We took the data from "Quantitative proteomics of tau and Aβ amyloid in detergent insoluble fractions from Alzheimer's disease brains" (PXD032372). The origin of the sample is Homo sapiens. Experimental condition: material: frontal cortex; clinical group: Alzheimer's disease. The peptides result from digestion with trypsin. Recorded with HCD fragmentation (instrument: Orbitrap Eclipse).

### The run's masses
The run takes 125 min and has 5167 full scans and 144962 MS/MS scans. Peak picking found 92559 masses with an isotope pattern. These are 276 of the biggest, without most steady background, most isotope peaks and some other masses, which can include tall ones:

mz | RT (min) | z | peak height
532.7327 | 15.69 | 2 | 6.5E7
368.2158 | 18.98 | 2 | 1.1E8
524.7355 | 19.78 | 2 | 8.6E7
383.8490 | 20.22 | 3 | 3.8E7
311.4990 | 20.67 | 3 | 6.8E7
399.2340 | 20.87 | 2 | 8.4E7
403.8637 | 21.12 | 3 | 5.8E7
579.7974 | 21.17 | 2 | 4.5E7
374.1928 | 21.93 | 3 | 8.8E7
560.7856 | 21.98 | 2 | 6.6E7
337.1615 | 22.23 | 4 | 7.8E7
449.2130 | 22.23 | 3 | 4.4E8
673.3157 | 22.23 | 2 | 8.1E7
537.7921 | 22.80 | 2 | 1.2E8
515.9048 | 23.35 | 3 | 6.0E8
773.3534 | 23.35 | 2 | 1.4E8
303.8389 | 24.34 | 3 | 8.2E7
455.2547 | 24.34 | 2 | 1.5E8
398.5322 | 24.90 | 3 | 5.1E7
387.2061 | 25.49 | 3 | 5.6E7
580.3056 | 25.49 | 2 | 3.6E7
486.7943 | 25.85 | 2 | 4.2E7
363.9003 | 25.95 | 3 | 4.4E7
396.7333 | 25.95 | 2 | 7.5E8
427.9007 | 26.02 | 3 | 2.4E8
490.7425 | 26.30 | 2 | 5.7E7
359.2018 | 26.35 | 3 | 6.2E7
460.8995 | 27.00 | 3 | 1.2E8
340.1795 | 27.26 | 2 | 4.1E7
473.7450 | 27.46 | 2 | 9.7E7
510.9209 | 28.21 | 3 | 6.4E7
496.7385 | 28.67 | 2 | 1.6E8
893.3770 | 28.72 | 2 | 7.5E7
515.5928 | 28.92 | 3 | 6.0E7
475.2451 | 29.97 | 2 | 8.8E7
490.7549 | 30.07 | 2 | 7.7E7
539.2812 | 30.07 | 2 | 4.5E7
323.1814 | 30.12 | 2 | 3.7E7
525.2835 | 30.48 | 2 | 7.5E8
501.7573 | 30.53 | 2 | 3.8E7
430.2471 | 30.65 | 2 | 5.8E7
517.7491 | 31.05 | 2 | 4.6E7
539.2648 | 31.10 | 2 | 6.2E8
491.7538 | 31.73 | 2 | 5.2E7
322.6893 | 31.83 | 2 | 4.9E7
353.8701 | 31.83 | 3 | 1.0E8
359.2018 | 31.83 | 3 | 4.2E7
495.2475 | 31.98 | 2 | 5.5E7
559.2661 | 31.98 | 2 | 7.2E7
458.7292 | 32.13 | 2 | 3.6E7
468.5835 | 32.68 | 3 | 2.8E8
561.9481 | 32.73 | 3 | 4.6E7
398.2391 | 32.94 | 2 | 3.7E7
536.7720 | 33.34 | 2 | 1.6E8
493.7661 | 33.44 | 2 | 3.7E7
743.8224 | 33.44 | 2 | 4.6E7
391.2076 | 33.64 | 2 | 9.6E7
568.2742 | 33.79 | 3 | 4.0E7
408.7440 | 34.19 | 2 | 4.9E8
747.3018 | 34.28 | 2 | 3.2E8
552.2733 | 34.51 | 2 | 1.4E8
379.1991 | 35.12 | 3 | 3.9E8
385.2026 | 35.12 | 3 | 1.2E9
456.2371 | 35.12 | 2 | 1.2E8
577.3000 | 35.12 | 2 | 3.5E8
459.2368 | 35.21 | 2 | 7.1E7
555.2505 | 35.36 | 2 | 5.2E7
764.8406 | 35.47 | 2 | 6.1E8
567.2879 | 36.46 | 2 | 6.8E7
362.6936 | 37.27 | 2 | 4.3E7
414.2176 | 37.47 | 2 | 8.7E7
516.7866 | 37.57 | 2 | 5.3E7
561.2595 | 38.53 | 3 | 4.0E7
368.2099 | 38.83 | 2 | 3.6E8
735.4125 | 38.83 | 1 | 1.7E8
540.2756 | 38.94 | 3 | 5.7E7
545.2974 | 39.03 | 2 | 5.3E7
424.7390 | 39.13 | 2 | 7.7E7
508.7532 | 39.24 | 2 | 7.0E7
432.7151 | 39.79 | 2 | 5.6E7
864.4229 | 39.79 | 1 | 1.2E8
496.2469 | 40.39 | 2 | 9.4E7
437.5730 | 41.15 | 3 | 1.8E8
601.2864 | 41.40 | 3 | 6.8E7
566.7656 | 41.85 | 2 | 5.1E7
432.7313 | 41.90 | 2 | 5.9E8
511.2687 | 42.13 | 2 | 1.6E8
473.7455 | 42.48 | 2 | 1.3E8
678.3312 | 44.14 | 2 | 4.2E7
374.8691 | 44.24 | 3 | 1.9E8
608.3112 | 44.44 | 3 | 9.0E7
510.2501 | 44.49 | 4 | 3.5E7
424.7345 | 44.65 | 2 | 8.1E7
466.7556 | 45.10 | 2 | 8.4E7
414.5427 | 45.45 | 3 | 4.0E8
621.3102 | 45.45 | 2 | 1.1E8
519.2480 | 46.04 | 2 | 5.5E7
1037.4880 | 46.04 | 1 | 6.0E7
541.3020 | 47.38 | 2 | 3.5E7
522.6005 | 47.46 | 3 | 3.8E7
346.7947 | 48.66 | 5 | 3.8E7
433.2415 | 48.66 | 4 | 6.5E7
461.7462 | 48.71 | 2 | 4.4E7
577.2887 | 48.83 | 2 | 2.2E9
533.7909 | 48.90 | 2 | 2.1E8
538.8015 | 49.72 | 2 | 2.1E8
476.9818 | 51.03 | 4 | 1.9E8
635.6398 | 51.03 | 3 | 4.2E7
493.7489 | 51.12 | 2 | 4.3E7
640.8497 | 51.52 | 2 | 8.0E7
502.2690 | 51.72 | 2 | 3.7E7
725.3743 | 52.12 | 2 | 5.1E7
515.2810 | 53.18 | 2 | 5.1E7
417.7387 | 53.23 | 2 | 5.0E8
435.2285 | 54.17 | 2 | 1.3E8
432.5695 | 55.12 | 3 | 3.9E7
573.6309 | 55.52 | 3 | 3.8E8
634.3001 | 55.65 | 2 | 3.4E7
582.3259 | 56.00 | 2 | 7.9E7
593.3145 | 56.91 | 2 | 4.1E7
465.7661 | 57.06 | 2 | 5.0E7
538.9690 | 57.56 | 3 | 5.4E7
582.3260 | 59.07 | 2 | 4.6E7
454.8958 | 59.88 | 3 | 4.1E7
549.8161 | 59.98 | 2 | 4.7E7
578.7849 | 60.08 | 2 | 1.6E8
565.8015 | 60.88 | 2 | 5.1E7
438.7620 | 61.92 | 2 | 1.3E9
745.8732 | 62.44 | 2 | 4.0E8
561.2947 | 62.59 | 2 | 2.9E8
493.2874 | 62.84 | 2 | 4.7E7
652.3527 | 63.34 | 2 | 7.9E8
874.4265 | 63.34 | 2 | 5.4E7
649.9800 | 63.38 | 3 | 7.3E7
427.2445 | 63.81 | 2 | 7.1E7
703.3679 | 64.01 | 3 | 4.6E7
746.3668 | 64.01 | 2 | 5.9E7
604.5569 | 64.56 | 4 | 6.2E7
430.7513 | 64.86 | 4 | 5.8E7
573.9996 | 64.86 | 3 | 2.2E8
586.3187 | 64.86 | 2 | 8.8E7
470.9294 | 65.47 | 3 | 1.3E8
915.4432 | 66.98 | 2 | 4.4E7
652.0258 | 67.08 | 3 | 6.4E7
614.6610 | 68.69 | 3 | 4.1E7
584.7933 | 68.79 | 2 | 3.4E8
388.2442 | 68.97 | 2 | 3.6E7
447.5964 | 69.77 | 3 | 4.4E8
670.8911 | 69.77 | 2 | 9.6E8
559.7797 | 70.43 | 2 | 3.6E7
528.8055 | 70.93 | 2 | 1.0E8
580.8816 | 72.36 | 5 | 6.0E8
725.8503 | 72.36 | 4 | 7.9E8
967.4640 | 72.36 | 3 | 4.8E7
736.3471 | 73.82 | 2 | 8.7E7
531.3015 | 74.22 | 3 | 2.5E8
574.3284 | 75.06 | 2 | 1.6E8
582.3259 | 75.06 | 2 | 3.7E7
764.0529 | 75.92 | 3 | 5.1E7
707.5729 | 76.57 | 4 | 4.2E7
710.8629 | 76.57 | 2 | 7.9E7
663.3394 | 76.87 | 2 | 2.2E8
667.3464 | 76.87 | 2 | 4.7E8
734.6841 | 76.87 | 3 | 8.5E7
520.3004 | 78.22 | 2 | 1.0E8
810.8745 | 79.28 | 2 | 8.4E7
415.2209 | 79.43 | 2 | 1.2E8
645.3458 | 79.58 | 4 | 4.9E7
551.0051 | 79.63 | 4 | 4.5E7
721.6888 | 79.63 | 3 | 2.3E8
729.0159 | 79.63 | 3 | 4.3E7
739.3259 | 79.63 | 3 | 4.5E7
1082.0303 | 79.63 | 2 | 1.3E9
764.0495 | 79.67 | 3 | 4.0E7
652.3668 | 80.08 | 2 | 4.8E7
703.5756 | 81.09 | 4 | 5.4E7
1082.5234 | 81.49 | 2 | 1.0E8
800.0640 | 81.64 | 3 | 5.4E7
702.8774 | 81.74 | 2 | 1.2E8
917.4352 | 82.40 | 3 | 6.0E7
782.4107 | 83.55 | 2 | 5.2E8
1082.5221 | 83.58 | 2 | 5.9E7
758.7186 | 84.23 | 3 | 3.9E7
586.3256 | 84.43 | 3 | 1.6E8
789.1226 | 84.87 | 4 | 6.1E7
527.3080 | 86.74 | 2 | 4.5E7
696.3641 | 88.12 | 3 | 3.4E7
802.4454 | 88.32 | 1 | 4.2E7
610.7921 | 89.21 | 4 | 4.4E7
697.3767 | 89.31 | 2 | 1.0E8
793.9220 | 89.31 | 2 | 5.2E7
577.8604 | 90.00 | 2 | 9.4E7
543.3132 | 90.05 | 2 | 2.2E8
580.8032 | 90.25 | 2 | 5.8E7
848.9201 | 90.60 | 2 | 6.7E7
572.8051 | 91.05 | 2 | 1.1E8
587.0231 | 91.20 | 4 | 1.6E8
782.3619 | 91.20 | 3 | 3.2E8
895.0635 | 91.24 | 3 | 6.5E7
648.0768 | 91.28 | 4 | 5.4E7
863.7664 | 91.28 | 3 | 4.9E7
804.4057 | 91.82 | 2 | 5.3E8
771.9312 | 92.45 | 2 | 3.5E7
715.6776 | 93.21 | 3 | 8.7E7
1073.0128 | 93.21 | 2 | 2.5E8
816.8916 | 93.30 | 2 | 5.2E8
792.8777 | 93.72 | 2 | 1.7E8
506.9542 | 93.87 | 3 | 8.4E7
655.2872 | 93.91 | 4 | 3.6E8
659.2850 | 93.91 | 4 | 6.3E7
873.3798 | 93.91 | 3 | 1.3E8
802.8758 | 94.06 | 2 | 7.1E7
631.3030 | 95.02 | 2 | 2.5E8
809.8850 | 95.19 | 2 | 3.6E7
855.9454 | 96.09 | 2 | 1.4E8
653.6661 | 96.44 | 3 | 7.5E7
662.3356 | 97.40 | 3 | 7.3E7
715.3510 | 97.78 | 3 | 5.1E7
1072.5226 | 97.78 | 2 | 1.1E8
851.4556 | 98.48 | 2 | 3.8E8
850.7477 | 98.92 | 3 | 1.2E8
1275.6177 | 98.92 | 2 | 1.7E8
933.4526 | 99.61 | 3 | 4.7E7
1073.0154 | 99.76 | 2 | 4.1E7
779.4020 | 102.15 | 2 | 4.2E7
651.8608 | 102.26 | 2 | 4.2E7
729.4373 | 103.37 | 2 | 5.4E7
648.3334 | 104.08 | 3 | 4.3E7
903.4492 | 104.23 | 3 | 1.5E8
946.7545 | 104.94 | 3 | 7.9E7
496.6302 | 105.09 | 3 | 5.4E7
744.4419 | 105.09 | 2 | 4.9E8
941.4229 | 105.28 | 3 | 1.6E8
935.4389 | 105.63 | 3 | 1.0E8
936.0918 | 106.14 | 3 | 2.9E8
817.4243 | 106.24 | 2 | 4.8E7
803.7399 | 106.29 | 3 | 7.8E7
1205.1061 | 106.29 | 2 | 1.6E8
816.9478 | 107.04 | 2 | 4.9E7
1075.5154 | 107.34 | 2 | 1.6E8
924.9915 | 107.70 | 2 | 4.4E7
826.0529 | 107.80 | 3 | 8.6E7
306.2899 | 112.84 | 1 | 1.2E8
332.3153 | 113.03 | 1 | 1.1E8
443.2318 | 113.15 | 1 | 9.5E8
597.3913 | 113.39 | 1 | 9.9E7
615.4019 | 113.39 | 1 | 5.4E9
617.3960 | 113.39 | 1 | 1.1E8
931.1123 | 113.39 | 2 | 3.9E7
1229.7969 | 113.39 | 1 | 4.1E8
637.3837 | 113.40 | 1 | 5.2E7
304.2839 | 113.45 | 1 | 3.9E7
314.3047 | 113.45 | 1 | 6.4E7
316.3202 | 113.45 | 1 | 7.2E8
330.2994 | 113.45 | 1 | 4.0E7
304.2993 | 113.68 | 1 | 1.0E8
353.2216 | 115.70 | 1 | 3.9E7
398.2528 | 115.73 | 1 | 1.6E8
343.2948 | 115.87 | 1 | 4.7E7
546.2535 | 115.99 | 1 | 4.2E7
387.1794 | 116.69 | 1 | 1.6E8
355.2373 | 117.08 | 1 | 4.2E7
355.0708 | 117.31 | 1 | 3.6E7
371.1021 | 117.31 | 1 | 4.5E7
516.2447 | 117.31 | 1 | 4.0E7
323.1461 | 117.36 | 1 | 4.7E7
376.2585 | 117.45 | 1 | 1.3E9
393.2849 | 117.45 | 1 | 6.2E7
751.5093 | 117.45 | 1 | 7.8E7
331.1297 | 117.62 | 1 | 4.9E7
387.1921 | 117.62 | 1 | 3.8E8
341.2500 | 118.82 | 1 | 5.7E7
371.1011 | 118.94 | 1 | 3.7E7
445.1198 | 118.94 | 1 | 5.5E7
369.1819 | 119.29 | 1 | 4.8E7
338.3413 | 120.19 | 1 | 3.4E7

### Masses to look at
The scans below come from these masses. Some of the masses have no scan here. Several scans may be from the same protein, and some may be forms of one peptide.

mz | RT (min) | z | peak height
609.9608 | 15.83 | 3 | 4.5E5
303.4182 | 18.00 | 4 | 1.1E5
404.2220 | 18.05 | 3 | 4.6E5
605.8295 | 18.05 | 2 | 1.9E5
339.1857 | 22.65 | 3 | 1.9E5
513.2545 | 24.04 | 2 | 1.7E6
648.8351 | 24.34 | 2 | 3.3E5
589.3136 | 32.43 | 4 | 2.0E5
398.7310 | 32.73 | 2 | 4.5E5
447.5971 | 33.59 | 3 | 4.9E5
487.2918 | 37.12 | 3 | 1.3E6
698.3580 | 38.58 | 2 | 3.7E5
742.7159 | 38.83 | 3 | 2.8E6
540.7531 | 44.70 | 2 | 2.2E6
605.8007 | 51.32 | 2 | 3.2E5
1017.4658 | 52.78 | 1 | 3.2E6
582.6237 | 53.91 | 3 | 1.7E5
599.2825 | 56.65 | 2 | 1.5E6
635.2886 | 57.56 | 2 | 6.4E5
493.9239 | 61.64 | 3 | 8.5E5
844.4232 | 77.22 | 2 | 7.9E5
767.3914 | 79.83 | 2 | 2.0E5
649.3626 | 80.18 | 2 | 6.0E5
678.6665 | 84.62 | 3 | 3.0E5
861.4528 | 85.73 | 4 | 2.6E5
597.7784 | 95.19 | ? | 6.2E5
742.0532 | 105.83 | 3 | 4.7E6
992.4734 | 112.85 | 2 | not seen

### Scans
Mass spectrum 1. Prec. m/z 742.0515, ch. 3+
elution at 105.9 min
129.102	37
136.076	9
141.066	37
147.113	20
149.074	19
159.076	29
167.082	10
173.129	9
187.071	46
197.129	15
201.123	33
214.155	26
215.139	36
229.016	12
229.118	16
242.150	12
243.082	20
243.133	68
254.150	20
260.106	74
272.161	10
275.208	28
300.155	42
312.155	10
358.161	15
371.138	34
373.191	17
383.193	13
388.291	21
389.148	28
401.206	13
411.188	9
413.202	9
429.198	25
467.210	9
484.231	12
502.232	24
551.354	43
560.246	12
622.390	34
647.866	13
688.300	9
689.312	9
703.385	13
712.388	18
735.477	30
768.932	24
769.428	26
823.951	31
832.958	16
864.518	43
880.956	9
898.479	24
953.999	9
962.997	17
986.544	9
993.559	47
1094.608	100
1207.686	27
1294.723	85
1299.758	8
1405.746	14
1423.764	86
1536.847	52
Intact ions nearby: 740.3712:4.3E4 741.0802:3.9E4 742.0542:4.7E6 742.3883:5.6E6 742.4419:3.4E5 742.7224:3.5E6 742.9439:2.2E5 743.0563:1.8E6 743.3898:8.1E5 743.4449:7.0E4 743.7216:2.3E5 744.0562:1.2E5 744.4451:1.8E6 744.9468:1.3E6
Possible identities:
1) ADLEMQIESLTEELAYLKK [secure, 99%]
Labelled peaks: y1-H2O at 129.10 | Imm-Y at 136.08 | y1 at 147.11 | a2 at 159.08 | internal-SL-CO at 173.13 | b2 at 187.07 | internal-LT-H2O at 197.13 | internal-SL at 201.12 | internal-QI-CO at 214.16 | internal-LT at 215.14 | internal-DL at 229.12 | internal-QI at 242.15 | internal-LE at 243.13 | internal-MQ at 260.11 | a3 at 272.16 | y2 at 275.21 | b3 at 300.16 | internal-DLE at 358.16 | internal-EMQ-H2O at 371.14 | internal-MQI at 373.19 | y3 at 388.29 | internal-EMQ at 389.15 | b4-H2O at 411.19 | b4 at 429.20 | internal-LEMQ at 502.23 | y4 at 551.35 | y5 at 622.39 | y11++ at 647.87 | b6 at 688.30 | y12-H2O++ at 703.39 | y12++ at 712.39 | y6 at 735.48 | y13++ at 768.93 | y13++ iso1 at 769.43 | y14-H2O++ at 823.95 | y14++ at 832.96 | y7 at 864.52 | y15++ at 898.48 | y16-H2O++ at 954.00 | y16++ at 963.00 | y8 at 993.56 | y9 at 1094.61 | y10 at 1207.69 | y11 at 1294.72 | y12-H2O at 1405.75 | y12 at 1423.76 | y13 at 1536.85

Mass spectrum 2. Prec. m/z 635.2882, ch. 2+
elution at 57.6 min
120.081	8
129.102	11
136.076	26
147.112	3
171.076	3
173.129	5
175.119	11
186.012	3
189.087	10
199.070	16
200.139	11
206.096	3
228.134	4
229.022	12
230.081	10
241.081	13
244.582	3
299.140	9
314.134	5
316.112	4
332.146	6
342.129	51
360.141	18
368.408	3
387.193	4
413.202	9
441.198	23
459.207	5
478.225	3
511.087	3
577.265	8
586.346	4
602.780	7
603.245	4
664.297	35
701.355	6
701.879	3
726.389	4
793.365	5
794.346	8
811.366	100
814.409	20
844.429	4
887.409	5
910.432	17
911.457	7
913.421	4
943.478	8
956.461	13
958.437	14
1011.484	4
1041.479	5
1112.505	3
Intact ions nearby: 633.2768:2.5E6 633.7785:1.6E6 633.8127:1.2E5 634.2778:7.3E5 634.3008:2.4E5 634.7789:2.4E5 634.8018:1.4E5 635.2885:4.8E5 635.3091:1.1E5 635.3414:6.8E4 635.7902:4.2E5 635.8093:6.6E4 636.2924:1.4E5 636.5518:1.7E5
Possible identities:
1) (ac)-TDTVFSNSSNR [secure, 99%]
Labelled peaks: Imm-F at 120.08 | y1 at 175.12 | b2-H2O at 241.08 | a3 at 332.15 | b3-H2O at 342.13 | b3 at 360.14 | b4-H2O at 441.20 | b4 at 459.21 | y5 at 577.27 | y6 at 664.30 | y7-H2O at 793.37 | y7-NH3 at 794.35 | y7 at 811.37 | y8 at 910.43 | y9 at 1011.48

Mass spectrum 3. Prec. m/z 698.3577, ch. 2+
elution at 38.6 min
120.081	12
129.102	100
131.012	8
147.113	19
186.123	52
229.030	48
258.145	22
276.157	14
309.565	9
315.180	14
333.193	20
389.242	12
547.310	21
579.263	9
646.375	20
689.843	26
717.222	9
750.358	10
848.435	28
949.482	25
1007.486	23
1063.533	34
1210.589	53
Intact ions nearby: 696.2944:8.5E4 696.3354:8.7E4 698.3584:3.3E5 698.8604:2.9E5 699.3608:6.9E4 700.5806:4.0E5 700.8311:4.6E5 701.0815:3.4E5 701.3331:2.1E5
Possible identities:
1) GKFNTSDVSAIEK [secure, 99%]
Labelled peaks: Imm-F at 120.08 | y1-H2O at 129.10 | y1 at 147.11 | b2 at 186.12 | y2-H2O at 258.15 | y2 at 276.16 | b3-H2O at 315.18 | b3 at 333.19 | y3 at 389.24 | y5 at 547.31 | y6 at 646.38 | prec-NH3++ at 689.84 | y8 at 848.44 | y9 at 949.48 | b10 at 1007.49 | y10 at 1063.53 | y11 at 1210.59

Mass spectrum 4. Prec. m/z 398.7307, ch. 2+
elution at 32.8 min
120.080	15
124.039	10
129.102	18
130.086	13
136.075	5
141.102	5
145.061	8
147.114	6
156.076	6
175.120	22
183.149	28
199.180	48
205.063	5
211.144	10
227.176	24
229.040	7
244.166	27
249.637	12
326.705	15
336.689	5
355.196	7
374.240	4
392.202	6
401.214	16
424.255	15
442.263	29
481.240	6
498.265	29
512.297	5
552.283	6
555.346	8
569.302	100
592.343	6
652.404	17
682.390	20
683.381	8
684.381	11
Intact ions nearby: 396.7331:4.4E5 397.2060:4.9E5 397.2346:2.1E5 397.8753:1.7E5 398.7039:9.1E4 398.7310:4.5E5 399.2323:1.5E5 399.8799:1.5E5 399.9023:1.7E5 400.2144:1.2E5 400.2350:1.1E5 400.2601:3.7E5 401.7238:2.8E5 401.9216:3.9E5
Possible identities:
1) GSPLPTPK [secure, 99%]
Labelled peaks: y1-H2O at 129.10 | y1-NH3 at 130.09 | b2 at 145.06 | y1 at 147.11 | y2 at 244.17 | y6++ at 326.71 | b4 at 355.20 | y4-H2O at 424.26 | y4 at 442.26 | y5 at 555.35 | y6 at 652.40
Apparently also in the isolation window: IIAPPER, 2+, precursor 398.24. Ions: y1 at 175.12 | b2 at 227.18 | y3 at 401.21 | y4 at 498.27 | y5 at 569.30 | y6 at 682.39

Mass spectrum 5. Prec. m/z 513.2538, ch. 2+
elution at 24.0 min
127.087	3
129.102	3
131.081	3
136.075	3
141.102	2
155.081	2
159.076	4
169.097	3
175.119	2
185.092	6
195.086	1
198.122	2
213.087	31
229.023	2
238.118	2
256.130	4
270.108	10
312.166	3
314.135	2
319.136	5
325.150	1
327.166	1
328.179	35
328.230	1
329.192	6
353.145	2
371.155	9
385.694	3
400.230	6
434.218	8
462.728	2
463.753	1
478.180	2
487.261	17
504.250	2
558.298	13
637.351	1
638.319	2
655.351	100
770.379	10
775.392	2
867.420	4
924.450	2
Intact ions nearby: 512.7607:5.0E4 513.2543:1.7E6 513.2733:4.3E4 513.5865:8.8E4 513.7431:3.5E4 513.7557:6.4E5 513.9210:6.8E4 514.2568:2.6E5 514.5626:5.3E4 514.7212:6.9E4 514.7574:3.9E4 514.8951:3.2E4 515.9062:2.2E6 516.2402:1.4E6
Possible identities:
1) TGPDPASAPGR [secure, 99%]
Labelled peaks: internal-GP-CO at 127.09 | a2 at 131.08 | internal-PA-CO at 141.10 | internal-GP at 155.08 | b2 at 159.08 | internal-PA at 169.10 | y1 at 175.12 | internal-PD-CO at 185.09 | internal-PD at 213.09 | b3-H2O at 238.12 | b3 at 256.13 | internal-GPD at 270.11 | y3-NH3 at 312.17 | internal-PASA at 327.17 | y7++ at 328.18 | y3 at 329.19 | b4-H2O at 353.15 | b4 at 371.16 | y8++ at 385.69 | y4 at 400.23 | y9++ at 434.22 | y10++ at 462.73 | y5 at 487.26 | prec-H2O++ at 504.25 | y6 at 558.30 | y7-NH3 at 638.32 | y7 at 655.35 | y8 at 770.38 | y10 at 924.45

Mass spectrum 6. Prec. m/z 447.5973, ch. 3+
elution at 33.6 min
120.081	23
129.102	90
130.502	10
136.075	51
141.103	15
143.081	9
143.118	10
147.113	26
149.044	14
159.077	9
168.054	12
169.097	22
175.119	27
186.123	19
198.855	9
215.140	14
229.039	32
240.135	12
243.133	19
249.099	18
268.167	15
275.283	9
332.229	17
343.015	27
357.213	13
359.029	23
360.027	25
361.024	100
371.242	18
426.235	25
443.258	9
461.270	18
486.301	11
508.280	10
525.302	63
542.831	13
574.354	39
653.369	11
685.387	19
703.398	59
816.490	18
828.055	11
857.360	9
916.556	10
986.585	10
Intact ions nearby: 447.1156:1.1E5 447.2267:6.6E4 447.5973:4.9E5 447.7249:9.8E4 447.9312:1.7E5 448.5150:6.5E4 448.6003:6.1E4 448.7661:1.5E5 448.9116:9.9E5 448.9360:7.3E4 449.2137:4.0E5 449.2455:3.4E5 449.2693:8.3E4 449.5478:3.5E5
Possible identities:
1) KEPAVLELEGKK [secure, 99%]
Labelled peaks: y1-H2O at 129.10 | y1 at 147.11 | b3-H2O++ at 169.10 | b2-H2O at 240.14 | internal-PAV at 268.17 | y3 at 332.23 | b4 at 426.24 | y4-H2O at 443.26 | y4 at 461.27 | b5-NH3 at 508.28 | b5 at 525.30 | y5 at 574.35 | y6-H2O at 685.39 | y6 at 703.40 | y7 at 816.49 | y9 at 986.59

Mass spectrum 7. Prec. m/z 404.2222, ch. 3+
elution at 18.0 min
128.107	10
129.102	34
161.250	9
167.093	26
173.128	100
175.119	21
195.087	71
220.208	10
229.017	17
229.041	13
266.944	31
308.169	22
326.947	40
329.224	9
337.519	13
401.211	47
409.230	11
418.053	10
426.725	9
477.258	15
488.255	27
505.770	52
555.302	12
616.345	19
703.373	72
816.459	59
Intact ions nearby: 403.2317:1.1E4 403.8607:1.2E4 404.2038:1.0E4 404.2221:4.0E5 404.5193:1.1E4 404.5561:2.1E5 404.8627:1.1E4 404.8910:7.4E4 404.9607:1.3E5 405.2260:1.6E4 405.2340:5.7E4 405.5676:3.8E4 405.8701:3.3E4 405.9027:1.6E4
Possible identities:
1) TVGHLSSKPER [secure, 99%]
Labelled peaks: internal-GH-CO at 167.09 | a2 at 173.13 | y1 at 175.12 | internal-GH at 195.09 | internal-GHL at 308.17 | y9+++ at 337.52 | y3 at 401.21 | y8++ at 477.26 | y9++ at 505.77 | y10++ at 555.30 | y5 at 616.35 | y6 at 703.37 | y7 at 816.46

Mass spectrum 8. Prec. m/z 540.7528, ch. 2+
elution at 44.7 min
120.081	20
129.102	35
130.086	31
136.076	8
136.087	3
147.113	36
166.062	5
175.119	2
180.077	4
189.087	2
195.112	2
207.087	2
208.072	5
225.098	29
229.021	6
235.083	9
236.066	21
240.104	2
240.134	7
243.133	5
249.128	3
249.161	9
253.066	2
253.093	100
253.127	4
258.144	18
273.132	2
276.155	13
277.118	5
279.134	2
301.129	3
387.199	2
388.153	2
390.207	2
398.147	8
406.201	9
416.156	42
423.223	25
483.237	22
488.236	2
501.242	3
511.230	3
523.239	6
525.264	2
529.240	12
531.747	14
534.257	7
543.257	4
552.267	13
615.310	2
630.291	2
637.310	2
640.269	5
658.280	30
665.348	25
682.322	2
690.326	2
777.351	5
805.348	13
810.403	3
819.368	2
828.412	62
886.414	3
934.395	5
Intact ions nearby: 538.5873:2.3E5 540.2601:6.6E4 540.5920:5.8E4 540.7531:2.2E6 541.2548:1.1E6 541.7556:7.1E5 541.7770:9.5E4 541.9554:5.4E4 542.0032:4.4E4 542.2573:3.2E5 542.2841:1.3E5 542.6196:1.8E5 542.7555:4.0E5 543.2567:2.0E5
Possible identities:
1) DHYLEFEK [secure, 99%]
Labelled peaks: Imm-F at 120.08 | y1-H2O at 129.10 | y1-NH3 at 130.09 | Imm-Y at 136.08 | y1 at 147.11 | a2 at 225.10 | b2-H2O at 235.08 | internal-LE at 243.13 | b2 at 253.09 | y2-H2O at 258.14 | internal-HY-CO at 273.13 | y2 at 276.16 | internal-EF at 277.12 | internal-HY at 301.13 | b3-H2O at 398.15 | y3-NH3 at 406.20 | b3 at 416.16 | y3 at 423.22 | y7++ at 483.24 | a4 at 501.24 | b4-H2O at 511.23 | b4 at 529.24 | prec-H2O++ at 531.75 | y4-H2O at 534.26 | internal-HYLE at 543.26 | y4 at 552.27 | a5 at 630.29 | b5-H2O at 640.27 | b5 at 658.28 | y5 at 665.35 | a6 at 777.35 | b6 at 805.35 | y6-H2O at 810.40 | y6 at 828.41 | b7 at 934.40

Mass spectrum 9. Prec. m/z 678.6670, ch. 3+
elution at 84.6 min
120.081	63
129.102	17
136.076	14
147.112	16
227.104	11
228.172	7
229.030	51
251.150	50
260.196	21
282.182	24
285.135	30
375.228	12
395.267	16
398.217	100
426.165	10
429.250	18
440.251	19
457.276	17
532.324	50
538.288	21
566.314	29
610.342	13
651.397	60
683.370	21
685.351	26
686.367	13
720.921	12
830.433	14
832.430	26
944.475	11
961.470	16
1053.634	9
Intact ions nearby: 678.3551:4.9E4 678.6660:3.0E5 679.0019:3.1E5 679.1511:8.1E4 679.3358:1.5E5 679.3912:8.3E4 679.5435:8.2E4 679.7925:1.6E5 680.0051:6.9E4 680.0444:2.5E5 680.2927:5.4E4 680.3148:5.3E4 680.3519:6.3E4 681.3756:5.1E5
Possible identities:
1) KTLNPEFNEEFFYDIK [secure, 99%]
Labelled peaks: Imm-F at 120.08 | y1-H2O at 129.10 | Imm-Y at 136.08 | y1 at 147.11 | y2 at 260.20 | y3 at 375.23 | internal-FYD at 426.17 | b4-NH3 at 440.25 | b4 at 457.28 | y4 at 538.29 | b6 at 683.37 | y5 at 685.35 | b7 at 830.43 | y6 at 832.43 | b8 at 944.48 | y7 at 961.47

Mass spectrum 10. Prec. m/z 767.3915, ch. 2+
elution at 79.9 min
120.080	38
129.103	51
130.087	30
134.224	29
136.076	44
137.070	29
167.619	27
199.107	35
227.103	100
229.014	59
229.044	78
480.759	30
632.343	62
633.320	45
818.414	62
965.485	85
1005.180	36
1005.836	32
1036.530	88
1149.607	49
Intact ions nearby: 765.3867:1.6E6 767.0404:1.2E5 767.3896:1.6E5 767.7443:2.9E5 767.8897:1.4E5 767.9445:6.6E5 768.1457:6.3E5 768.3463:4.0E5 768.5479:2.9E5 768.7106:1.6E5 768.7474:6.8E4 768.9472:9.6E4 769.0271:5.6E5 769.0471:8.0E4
Possible identities:
1) GTPEIAFWGSNAGVK [probable, 90%]
Labelled peaks: Imm-F at 120.08 | y1-H2O at 129.10 | y1-NH3 at 130.09 | internal-TP at 199.11 | internal-PE at 227.10 | y7 at 632.34 | y8 at 818.41 | y9 at 965.49 | y10 at 1036.53 | y11 at 1149.61

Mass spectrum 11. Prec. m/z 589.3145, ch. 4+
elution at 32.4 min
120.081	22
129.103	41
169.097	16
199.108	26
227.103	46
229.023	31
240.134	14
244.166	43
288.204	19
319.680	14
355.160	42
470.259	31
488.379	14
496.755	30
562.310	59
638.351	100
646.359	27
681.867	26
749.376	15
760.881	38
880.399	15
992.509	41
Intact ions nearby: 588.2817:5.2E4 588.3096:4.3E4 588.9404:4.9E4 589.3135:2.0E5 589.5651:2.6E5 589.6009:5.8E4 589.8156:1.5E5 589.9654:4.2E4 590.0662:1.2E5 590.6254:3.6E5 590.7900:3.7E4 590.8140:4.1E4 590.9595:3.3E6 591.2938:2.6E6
Possible identities:
1) KTKPQQPVSEPAAPEQPAPEPK [probable, 90%]
Labelled peaks: y1-H2O at 129.10 | internal-PA at 169.10 | internal-EP-CO at 199.11 | internal-EP at 227.10 | internal-PAA at 240.13 | y2 at 244.17 | y6++ at 319.68 | internal-PEQ at 355.16 | y4 at 470.26 | y9++ at 496.76 | b10++ at 562.31 | y6 at 638.35 | b12++ at 646.36 | b13++ at 681.87 | y7-NH3 at 749.38 | y9 at 992.51

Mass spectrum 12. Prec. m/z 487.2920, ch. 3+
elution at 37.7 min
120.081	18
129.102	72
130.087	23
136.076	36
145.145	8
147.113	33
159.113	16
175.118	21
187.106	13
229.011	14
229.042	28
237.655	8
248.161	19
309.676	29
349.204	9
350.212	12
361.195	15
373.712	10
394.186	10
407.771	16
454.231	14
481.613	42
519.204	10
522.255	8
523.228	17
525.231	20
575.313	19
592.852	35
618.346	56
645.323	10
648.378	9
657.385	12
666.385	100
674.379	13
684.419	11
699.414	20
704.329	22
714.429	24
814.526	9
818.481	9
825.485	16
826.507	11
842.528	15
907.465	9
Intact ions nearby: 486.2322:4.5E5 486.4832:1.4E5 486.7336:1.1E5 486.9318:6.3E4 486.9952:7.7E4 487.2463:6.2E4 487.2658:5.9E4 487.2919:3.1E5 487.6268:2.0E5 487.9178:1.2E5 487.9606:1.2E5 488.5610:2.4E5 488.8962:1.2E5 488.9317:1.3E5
Possible identities:
1) KFSRPLLPATTTK [secure, 99%]
Labelled peaks: Imm-F at 120.08 | y1-H2O at 129.10 | y1-NH3 at 130.09 | y1 at 147.11 | y2 at 248.16 | y6++ at 309.68 | y3 at 349.20 | prec-NH3+++ at 481.61 | y11++ at 592.85 | y6 at 618.35 | b12-H2O++ at 648.38 | b12++ at 657.39 | y12++ at 666.39 | a7 at 814.53 | b7-NH3 at 825.49 | y8-H2O at 826.51 | b7 at 842.53

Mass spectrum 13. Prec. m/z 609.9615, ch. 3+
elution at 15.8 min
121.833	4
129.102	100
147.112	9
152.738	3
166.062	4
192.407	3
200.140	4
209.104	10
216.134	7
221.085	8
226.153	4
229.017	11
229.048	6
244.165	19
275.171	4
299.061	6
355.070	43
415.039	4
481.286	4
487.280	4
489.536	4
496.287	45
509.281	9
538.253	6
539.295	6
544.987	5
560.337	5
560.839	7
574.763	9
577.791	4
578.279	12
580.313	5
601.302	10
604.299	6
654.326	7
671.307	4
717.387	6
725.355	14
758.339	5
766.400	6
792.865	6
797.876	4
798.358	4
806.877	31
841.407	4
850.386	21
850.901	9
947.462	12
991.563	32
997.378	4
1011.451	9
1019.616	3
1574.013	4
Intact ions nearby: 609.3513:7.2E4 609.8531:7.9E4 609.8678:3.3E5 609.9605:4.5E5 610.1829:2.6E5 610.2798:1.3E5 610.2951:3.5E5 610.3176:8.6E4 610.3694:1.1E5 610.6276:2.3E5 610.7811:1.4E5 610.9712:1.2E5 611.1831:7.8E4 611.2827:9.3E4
Possible identities:
1) KSPSESTEEKAN(deam)GTHPK [secure, 98%]
Labelled peaks: y1-H2O at 129.10 | y1 at 147.11 | b2 at 216.13 | y2-H2O at 226.15 | y2 at 244.17 | y15+++ at 538.25 | y5 at 539.30 | y6 at 654.33 | y7 at 725.36 | y14++ at 758.34 | b15++ at 792.87 | y15-H2O++ at 797.88 | y15-NH3++ at 798.36 | y15++ at 806.88 | y16++ at 850.39

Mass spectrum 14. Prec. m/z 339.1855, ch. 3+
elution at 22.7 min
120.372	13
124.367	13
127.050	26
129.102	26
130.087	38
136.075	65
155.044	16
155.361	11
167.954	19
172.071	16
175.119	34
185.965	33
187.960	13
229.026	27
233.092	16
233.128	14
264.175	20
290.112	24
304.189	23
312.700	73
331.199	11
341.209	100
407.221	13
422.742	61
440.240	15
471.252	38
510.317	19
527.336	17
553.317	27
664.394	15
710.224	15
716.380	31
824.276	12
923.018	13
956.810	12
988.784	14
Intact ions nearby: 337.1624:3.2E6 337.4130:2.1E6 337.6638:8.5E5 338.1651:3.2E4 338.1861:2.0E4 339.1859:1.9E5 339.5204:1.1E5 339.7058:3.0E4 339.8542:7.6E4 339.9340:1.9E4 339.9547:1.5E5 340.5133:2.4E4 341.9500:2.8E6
Possible identities:
1) GNYGPPVRR [secure, 99%]
Labelled peaks: Imm-Y at 136.08 | b2-NH3 at 155.04 | b2 at 172.07 | y1 at 175.12 | y4++ at 264.18 | y5-NH3++ at 304.19 | y5++ at 312.70 | y6++ at 341.21 | y7++ at 422.74 | y8-NH3++ at 471.25 | y4-NH3 at 510.32 | y4 at 527.34 | y6-NH3 at 664.39

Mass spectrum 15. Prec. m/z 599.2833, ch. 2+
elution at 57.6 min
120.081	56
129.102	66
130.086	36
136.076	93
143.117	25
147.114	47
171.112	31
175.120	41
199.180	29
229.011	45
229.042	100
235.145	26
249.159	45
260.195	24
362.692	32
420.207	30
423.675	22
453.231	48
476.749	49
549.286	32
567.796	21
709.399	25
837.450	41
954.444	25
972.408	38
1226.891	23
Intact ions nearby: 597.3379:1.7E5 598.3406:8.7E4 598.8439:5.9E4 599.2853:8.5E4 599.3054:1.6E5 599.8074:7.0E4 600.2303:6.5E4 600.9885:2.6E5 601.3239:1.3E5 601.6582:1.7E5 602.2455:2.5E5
Possible identities: none found

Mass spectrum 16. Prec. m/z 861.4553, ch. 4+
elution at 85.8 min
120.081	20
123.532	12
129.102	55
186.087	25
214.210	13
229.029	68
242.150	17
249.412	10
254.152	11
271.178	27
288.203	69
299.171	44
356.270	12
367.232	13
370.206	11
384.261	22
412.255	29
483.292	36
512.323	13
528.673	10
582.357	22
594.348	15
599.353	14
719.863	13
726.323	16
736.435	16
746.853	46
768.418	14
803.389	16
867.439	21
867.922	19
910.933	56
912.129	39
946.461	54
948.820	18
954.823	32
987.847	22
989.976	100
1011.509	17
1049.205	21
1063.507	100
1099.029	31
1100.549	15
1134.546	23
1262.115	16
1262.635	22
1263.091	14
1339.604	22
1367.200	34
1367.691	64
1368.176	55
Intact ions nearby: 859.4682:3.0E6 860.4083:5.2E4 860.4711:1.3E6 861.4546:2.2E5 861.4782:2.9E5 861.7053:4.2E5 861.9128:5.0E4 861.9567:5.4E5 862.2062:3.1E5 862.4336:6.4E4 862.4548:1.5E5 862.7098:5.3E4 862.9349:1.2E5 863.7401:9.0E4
Possible identities:
1) GGALLAVKPLGPTAAFSASQIPSEREEAQYDLR [secure, 99%]
Labelled peaks: Imm-F at 120.08 | b3 at 186.09 | internal-QI at 242.15 | y2-NH3 at 271.18 | y2 at 288.20 | b4 at 299.17 | a5 at 384.26 | b5 at 412.26 | b6 at 483.29 | b7 at 582.36 | y12++ at 746.85 | y13++ at 803.39 | y15++ at 910.93 | y16++ at 946.46 | y17++ at 989.98 | y18++ at 1063.51 | y19++ at 1099.03 | y20++ at 1134.55 | y23++ at 1262.12

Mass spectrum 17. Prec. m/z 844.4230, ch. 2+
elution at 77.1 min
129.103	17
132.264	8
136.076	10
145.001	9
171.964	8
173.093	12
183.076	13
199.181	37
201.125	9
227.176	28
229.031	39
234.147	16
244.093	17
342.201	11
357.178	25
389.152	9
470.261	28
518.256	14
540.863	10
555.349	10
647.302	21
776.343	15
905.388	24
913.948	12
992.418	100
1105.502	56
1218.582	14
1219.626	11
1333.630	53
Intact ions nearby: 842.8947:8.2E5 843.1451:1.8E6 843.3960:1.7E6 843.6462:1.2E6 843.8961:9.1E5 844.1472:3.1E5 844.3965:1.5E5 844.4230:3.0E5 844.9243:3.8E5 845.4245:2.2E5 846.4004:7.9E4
Possible identities:
1) LLQDLLSEEENQEK [secure, 99%]
Labelled peaks: y1-H2O at 129.10 | a2 at 199.18 | internal-LS at 201.13 | b2 at 227.18 | internal-QD at 244.09 | internal-DLL at 342.20 | internal-LQD at 357.18 | b4 at 470.26 | y4 at 518.26 | y5 at 647.30 | y6 at 776.34 | y7 at 905.39 | y8 at 992.42 | y9 at 1105.50 | y10 at 1218.58

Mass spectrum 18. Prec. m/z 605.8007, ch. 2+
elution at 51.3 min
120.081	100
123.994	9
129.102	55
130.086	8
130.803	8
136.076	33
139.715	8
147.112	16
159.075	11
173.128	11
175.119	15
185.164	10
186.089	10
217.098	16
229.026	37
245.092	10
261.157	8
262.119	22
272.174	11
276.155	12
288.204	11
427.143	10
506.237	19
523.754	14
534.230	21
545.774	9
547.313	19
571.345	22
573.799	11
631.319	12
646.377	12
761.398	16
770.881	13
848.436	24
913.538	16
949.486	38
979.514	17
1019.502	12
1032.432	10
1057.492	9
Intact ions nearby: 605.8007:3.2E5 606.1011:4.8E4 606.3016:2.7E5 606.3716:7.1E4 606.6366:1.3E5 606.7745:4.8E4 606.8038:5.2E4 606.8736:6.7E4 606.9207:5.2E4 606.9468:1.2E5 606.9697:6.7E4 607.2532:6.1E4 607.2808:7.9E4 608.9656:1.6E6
Against scan 3, this peptide measures about 185.11 Da lighter. Shared peaks include scan 3's y1, y2, y5, y6, y8 and y9.
Possible identities:
1) FNTSDVSAIEK [secure, 99%]
Labelled peaks: Imm-F at 120.08 | y1-H2O at 129.10 | y1-NH3 at 130.09 | y1 at 147.11 | internal-SA at 159.08 | b2-NH3 at 245.09 | b2 at 262.12 | y2 at 276.16 | y10-NH3++ at 523.75 | y5 at 547.31 | y6 at 646.38 | y7 at 761.40 | y8 at 848.44 | y9 at 949.49

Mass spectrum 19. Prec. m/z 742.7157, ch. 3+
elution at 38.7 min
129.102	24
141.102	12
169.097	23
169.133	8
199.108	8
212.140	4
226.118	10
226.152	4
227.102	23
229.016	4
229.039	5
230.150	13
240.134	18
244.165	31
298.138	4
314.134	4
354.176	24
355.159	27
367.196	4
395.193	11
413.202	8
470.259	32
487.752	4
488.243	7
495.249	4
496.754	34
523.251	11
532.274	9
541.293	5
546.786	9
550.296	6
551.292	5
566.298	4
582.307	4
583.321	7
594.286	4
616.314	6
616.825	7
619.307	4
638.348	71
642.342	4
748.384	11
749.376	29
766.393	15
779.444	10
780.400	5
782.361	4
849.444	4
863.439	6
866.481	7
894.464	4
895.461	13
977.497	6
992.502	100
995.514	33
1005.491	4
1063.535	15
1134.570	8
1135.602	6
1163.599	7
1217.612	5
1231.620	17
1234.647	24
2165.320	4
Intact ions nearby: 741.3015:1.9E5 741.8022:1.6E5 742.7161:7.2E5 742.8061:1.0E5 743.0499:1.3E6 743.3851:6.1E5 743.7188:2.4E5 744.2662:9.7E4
Relative to scan 11, the neutral mass is about 128.10 Da lighter. The peaks in common include that scan's y2, y4, y6, y9 and y9++. Moved by the same mass, divided by the ion's charge: scan 11's b12++ to 582.31 (b11++ here).
Possible identities:
1) TKPQQPVSEPAAPEQPAPEPK [secure, 99%]
Labelled peaks: y1-H2O at 129.10 | internal-PA-CO at 141.10 | internal-PA at 169.10 | internal-EP-CO at 199.11 | b2-H2O at 212.14 | internal-PQ at 226.12 | y2-H2O at 226.15 | internal-EP at 227.10 | b2 at 230.15 | internal-PAA at 240.13 | y2 at 244.17 | internal-EPA at 298.14 | internal-SEP at 314.13 | internal-PQQ at 354.18 | internal-PEQ at 355.16 | internal-PAPE at 395.19 | internal-PVSE at 413.20 | y4 at 470.26 | y9-H2O++ at 487.75 | y9-NH3++ at 488.24 | y9++ at 496.75 | internal-PEQPA at 523.25 | y10++ at 532.27 | y5 at 541.29 | b10++ at 546.79 | internal-PQQPV at 550.30 | b5-NH3 at 566.30 | b11++ at 582.31 | b5 at 583.32 | internal-PAAPEQ at 594.29 | y12++ at 616.31 | y6 at 638.35 | y7-NH3 at 749.38 | b7 at 779.44 | b8-NH3 at 849.44 | b8 at 866.48 | y8 at 895.46 | b9-H2O at 977.50 | y9 at 992.50 | b9 at 995.51 | y10 at 1063.54 | y11 at 1134.57 | a11 at 1135.60 | b11 at 1163.60 | b12-NH3 at 1217.61 | y12 at 1231.62 | b12 at 1234.65

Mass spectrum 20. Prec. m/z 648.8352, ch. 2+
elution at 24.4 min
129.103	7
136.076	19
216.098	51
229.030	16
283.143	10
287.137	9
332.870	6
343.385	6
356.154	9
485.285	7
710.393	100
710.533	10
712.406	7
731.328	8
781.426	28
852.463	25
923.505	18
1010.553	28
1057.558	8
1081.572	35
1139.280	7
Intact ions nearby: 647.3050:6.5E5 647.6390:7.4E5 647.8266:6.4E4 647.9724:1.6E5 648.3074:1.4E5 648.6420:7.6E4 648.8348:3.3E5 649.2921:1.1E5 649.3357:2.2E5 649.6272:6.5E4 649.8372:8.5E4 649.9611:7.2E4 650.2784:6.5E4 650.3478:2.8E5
Possible identities:
1) SQASAAAPQPAAAR [secure, 99%]
Labelled peaks: b2 at 216.10 | b3 at 287.14 | b4-H2O at 356.15 | y5 at 485.29 | y7 at 710.39 | y8 at 781.43 | y9 at 852.46 | y10 at 923.51 | y11 at 1010.55 | y12 at 1081.57

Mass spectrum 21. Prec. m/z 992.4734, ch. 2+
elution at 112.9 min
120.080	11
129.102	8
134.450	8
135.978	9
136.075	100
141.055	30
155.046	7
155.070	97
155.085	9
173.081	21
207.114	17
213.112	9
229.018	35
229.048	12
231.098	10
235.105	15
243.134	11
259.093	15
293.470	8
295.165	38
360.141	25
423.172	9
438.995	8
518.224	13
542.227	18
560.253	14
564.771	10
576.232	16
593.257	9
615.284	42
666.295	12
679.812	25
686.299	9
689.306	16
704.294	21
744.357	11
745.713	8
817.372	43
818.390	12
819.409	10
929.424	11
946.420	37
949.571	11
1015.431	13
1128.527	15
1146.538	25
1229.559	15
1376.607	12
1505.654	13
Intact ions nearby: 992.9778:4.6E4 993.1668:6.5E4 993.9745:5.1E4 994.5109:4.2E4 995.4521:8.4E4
Possible identities:
1) ADLEM(ox)QIESLTEELAYL [secure, 99%]
Labelled peaks: Imm-Y at 136.08 | y2 at 295.17 | internal-TEE at 360.14 | internal-LEM(ox)Q at 518.22 | b5 at 576.23 | b6 at 704.29 | b7 at 817.37 | b8 at 946.42 | b9-H2O at 1015.43 | b10-H2O at 1128.53 | b10 at 1146.54 | b11-H2O at 1229.56 | b12 at 1376.61 | b13 at 1505.65

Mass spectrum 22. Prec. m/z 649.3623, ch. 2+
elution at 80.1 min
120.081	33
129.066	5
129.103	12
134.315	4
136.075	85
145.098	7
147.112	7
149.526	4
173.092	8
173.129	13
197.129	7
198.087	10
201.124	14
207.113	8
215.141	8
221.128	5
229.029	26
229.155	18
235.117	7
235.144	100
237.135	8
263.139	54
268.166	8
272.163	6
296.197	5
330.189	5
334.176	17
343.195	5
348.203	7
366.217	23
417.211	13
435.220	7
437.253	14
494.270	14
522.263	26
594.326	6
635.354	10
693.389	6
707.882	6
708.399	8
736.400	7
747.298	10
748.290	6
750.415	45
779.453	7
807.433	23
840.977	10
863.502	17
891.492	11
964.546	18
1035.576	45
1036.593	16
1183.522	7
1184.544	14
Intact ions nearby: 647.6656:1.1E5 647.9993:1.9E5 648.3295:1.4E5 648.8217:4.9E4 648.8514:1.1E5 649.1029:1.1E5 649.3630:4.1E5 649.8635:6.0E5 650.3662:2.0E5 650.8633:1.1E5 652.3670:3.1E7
Possible identities:
1) YVATLGVEVHPL [secure, 99%]
Labelled peaks: Imm-Y at 136.08 | internal-AT-CO at 145.10 | internal-AT at 173.09 | internal-TL-H2O at 197.13 | internal-TL at 215.14 | y2 at 229.16 | a2 at 235.14 | internal-VH at 237.14 | b2 at 263.14 | internal-VAT at 272.16 | b3 at 334.18 | internal-ATLG at 343.20 | y3-H2O at 348.20 | y3 at 366.22 | b4-H2O at 417.21 | b4 at 435.22 | y5 at 594.33 | y6 at 693.39 | y7 at 750.42 | y8 at 863.50 | y9 at 964.55 | y10 at 1035.58

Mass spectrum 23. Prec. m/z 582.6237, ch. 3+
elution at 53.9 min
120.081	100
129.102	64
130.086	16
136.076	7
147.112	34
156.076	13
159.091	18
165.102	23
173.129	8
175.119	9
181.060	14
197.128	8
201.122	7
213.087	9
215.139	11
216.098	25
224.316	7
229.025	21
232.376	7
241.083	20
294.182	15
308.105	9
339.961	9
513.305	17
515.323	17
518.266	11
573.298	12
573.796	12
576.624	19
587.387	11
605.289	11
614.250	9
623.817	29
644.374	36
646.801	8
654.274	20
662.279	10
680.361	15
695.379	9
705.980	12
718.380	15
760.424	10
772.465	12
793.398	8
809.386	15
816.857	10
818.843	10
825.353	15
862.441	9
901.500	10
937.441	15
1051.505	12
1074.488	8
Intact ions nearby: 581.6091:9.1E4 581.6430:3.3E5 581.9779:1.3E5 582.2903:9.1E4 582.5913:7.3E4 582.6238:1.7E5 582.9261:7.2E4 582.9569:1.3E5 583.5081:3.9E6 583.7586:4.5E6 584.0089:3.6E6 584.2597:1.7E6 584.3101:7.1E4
Possible identities:
1) QEELTDEEKEIINR [secure, 99%]
Labelled peaks: y1 at 175.12 | b2-NH3 at 241.08 | y4 at 515.32 | y9++ at 573.30 | y9++ iso1 at 573.80 | prec-H2O+++ at 576.62 | y10++ at 623.82 | y5 at 644.37 | y11++ at 680.36 | y6 at 772.47 | y13++ at 809.39 | y7 at 901.50

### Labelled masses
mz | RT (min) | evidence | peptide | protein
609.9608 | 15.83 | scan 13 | KSPSESTEEKAN(deam)GTHPK | PSD3
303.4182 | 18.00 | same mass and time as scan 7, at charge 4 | TVGHLSSKPER | PIP5K1C
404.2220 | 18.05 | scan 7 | TVGHLSSKPER | PIP5K1C
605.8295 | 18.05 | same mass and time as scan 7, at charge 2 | TVGHLSSKPER | PIP5K1C
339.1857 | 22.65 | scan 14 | GNYGPPVRR | RPH3A
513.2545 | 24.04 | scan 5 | TGPDPASAPGR | RPH3A
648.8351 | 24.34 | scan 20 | SQASAAAPQPAAAR | RPH3A
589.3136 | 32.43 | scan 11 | KTKPQQPVSEPAAPEQPAPEPK | RPH3A
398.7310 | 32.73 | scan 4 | GSPLPTPK | BRSK2
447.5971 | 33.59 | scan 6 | KEPAVLELEGKK | CAP1
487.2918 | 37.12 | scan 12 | KFSRPLLPATTTK | PSD3
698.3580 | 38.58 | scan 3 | GKFNTSDVSAIEK | HK1
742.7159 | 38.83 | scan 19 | TKPQQPVSEPAAPEQPAPEPK | RPH3A
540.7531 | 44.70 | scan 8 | DHYLEFEK | PSD3
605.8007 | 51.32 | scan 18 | FNTSDVSAIEK | HK1
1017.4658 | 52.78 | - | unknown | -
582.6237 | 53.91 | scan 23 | QEELTDEEKEIINR | RPH3A
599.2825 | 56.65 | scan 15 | unknown | -
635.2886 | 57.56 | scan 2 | (ac)-TDTVFSNSSNR | RPH3A
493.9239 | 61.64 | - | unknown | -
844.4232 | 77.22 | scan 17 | LLQDLLSEEENQEK | BRSK2
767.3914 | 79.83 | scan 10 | GTPEIAFWGSNAGVK | PSD3
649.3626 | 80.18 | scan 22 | YVATLGVEVHPL | RAN
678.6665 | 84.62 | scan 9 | KTLNPEFNEEFFYDIK | RPH3A
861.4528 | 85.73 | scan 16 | GGALLAVKPLGPTAAFSASQIPSEREEAQYDLR | PIP5K1C
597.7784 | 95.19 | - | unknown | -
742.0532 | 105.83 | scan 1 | ADLEMQIESLTEELAYLKK | KRT10 (or a close relative), a contaminant
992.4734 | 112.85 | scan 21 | ADLEM(ox)QIESLTEELAYL | KRT10 (or a close relative), a contaminant

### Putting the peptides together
- Scans 1 and 21: 2 peptides of Keratin, type I cytoskeletal 10 (KRT10, P13645), a common contaminant. These scans cover residues 267-285 of its 584 residues.
- Scans 2, 5, 9, 11, 14, 19, 20 and 23: 8 peptides of Rabphilin-3A (RPH3A, Q9Y2J0). These scans cover residues 2-12, 47-60, 174-195, 216-235, 357-370 and 611-626 of its 694 residues.
- Scans 3 and 18: 2 peptides of Hexokinase-1 (HK1, P19367). These scans cover residues 332-344 of its 917 residues.
- Scans 4 and 17: 2 peptides of Serine/threonine-protein kinase BRSK2 (BRSK2, Q8IWQ3). These scans cover residues 318-331 and 438-445 of its 736 residues.
- Scans 7 and 16: 2 peptides of Phosphatidylinositol 4-phosphate 5-kinase type-1 gamma (PIP5K1C, O60331). These scans cover residues 90-100 and 460-492 of its 668 residues.
- Scans 8, 10, 12 and 13: 4 peptides of PH and SEC7 domain-containing protein 3 (PSD3, Q9NYI0). These scans cover residues 536-550, 747-763, 914-926 and 971-978 of its 1048 residues.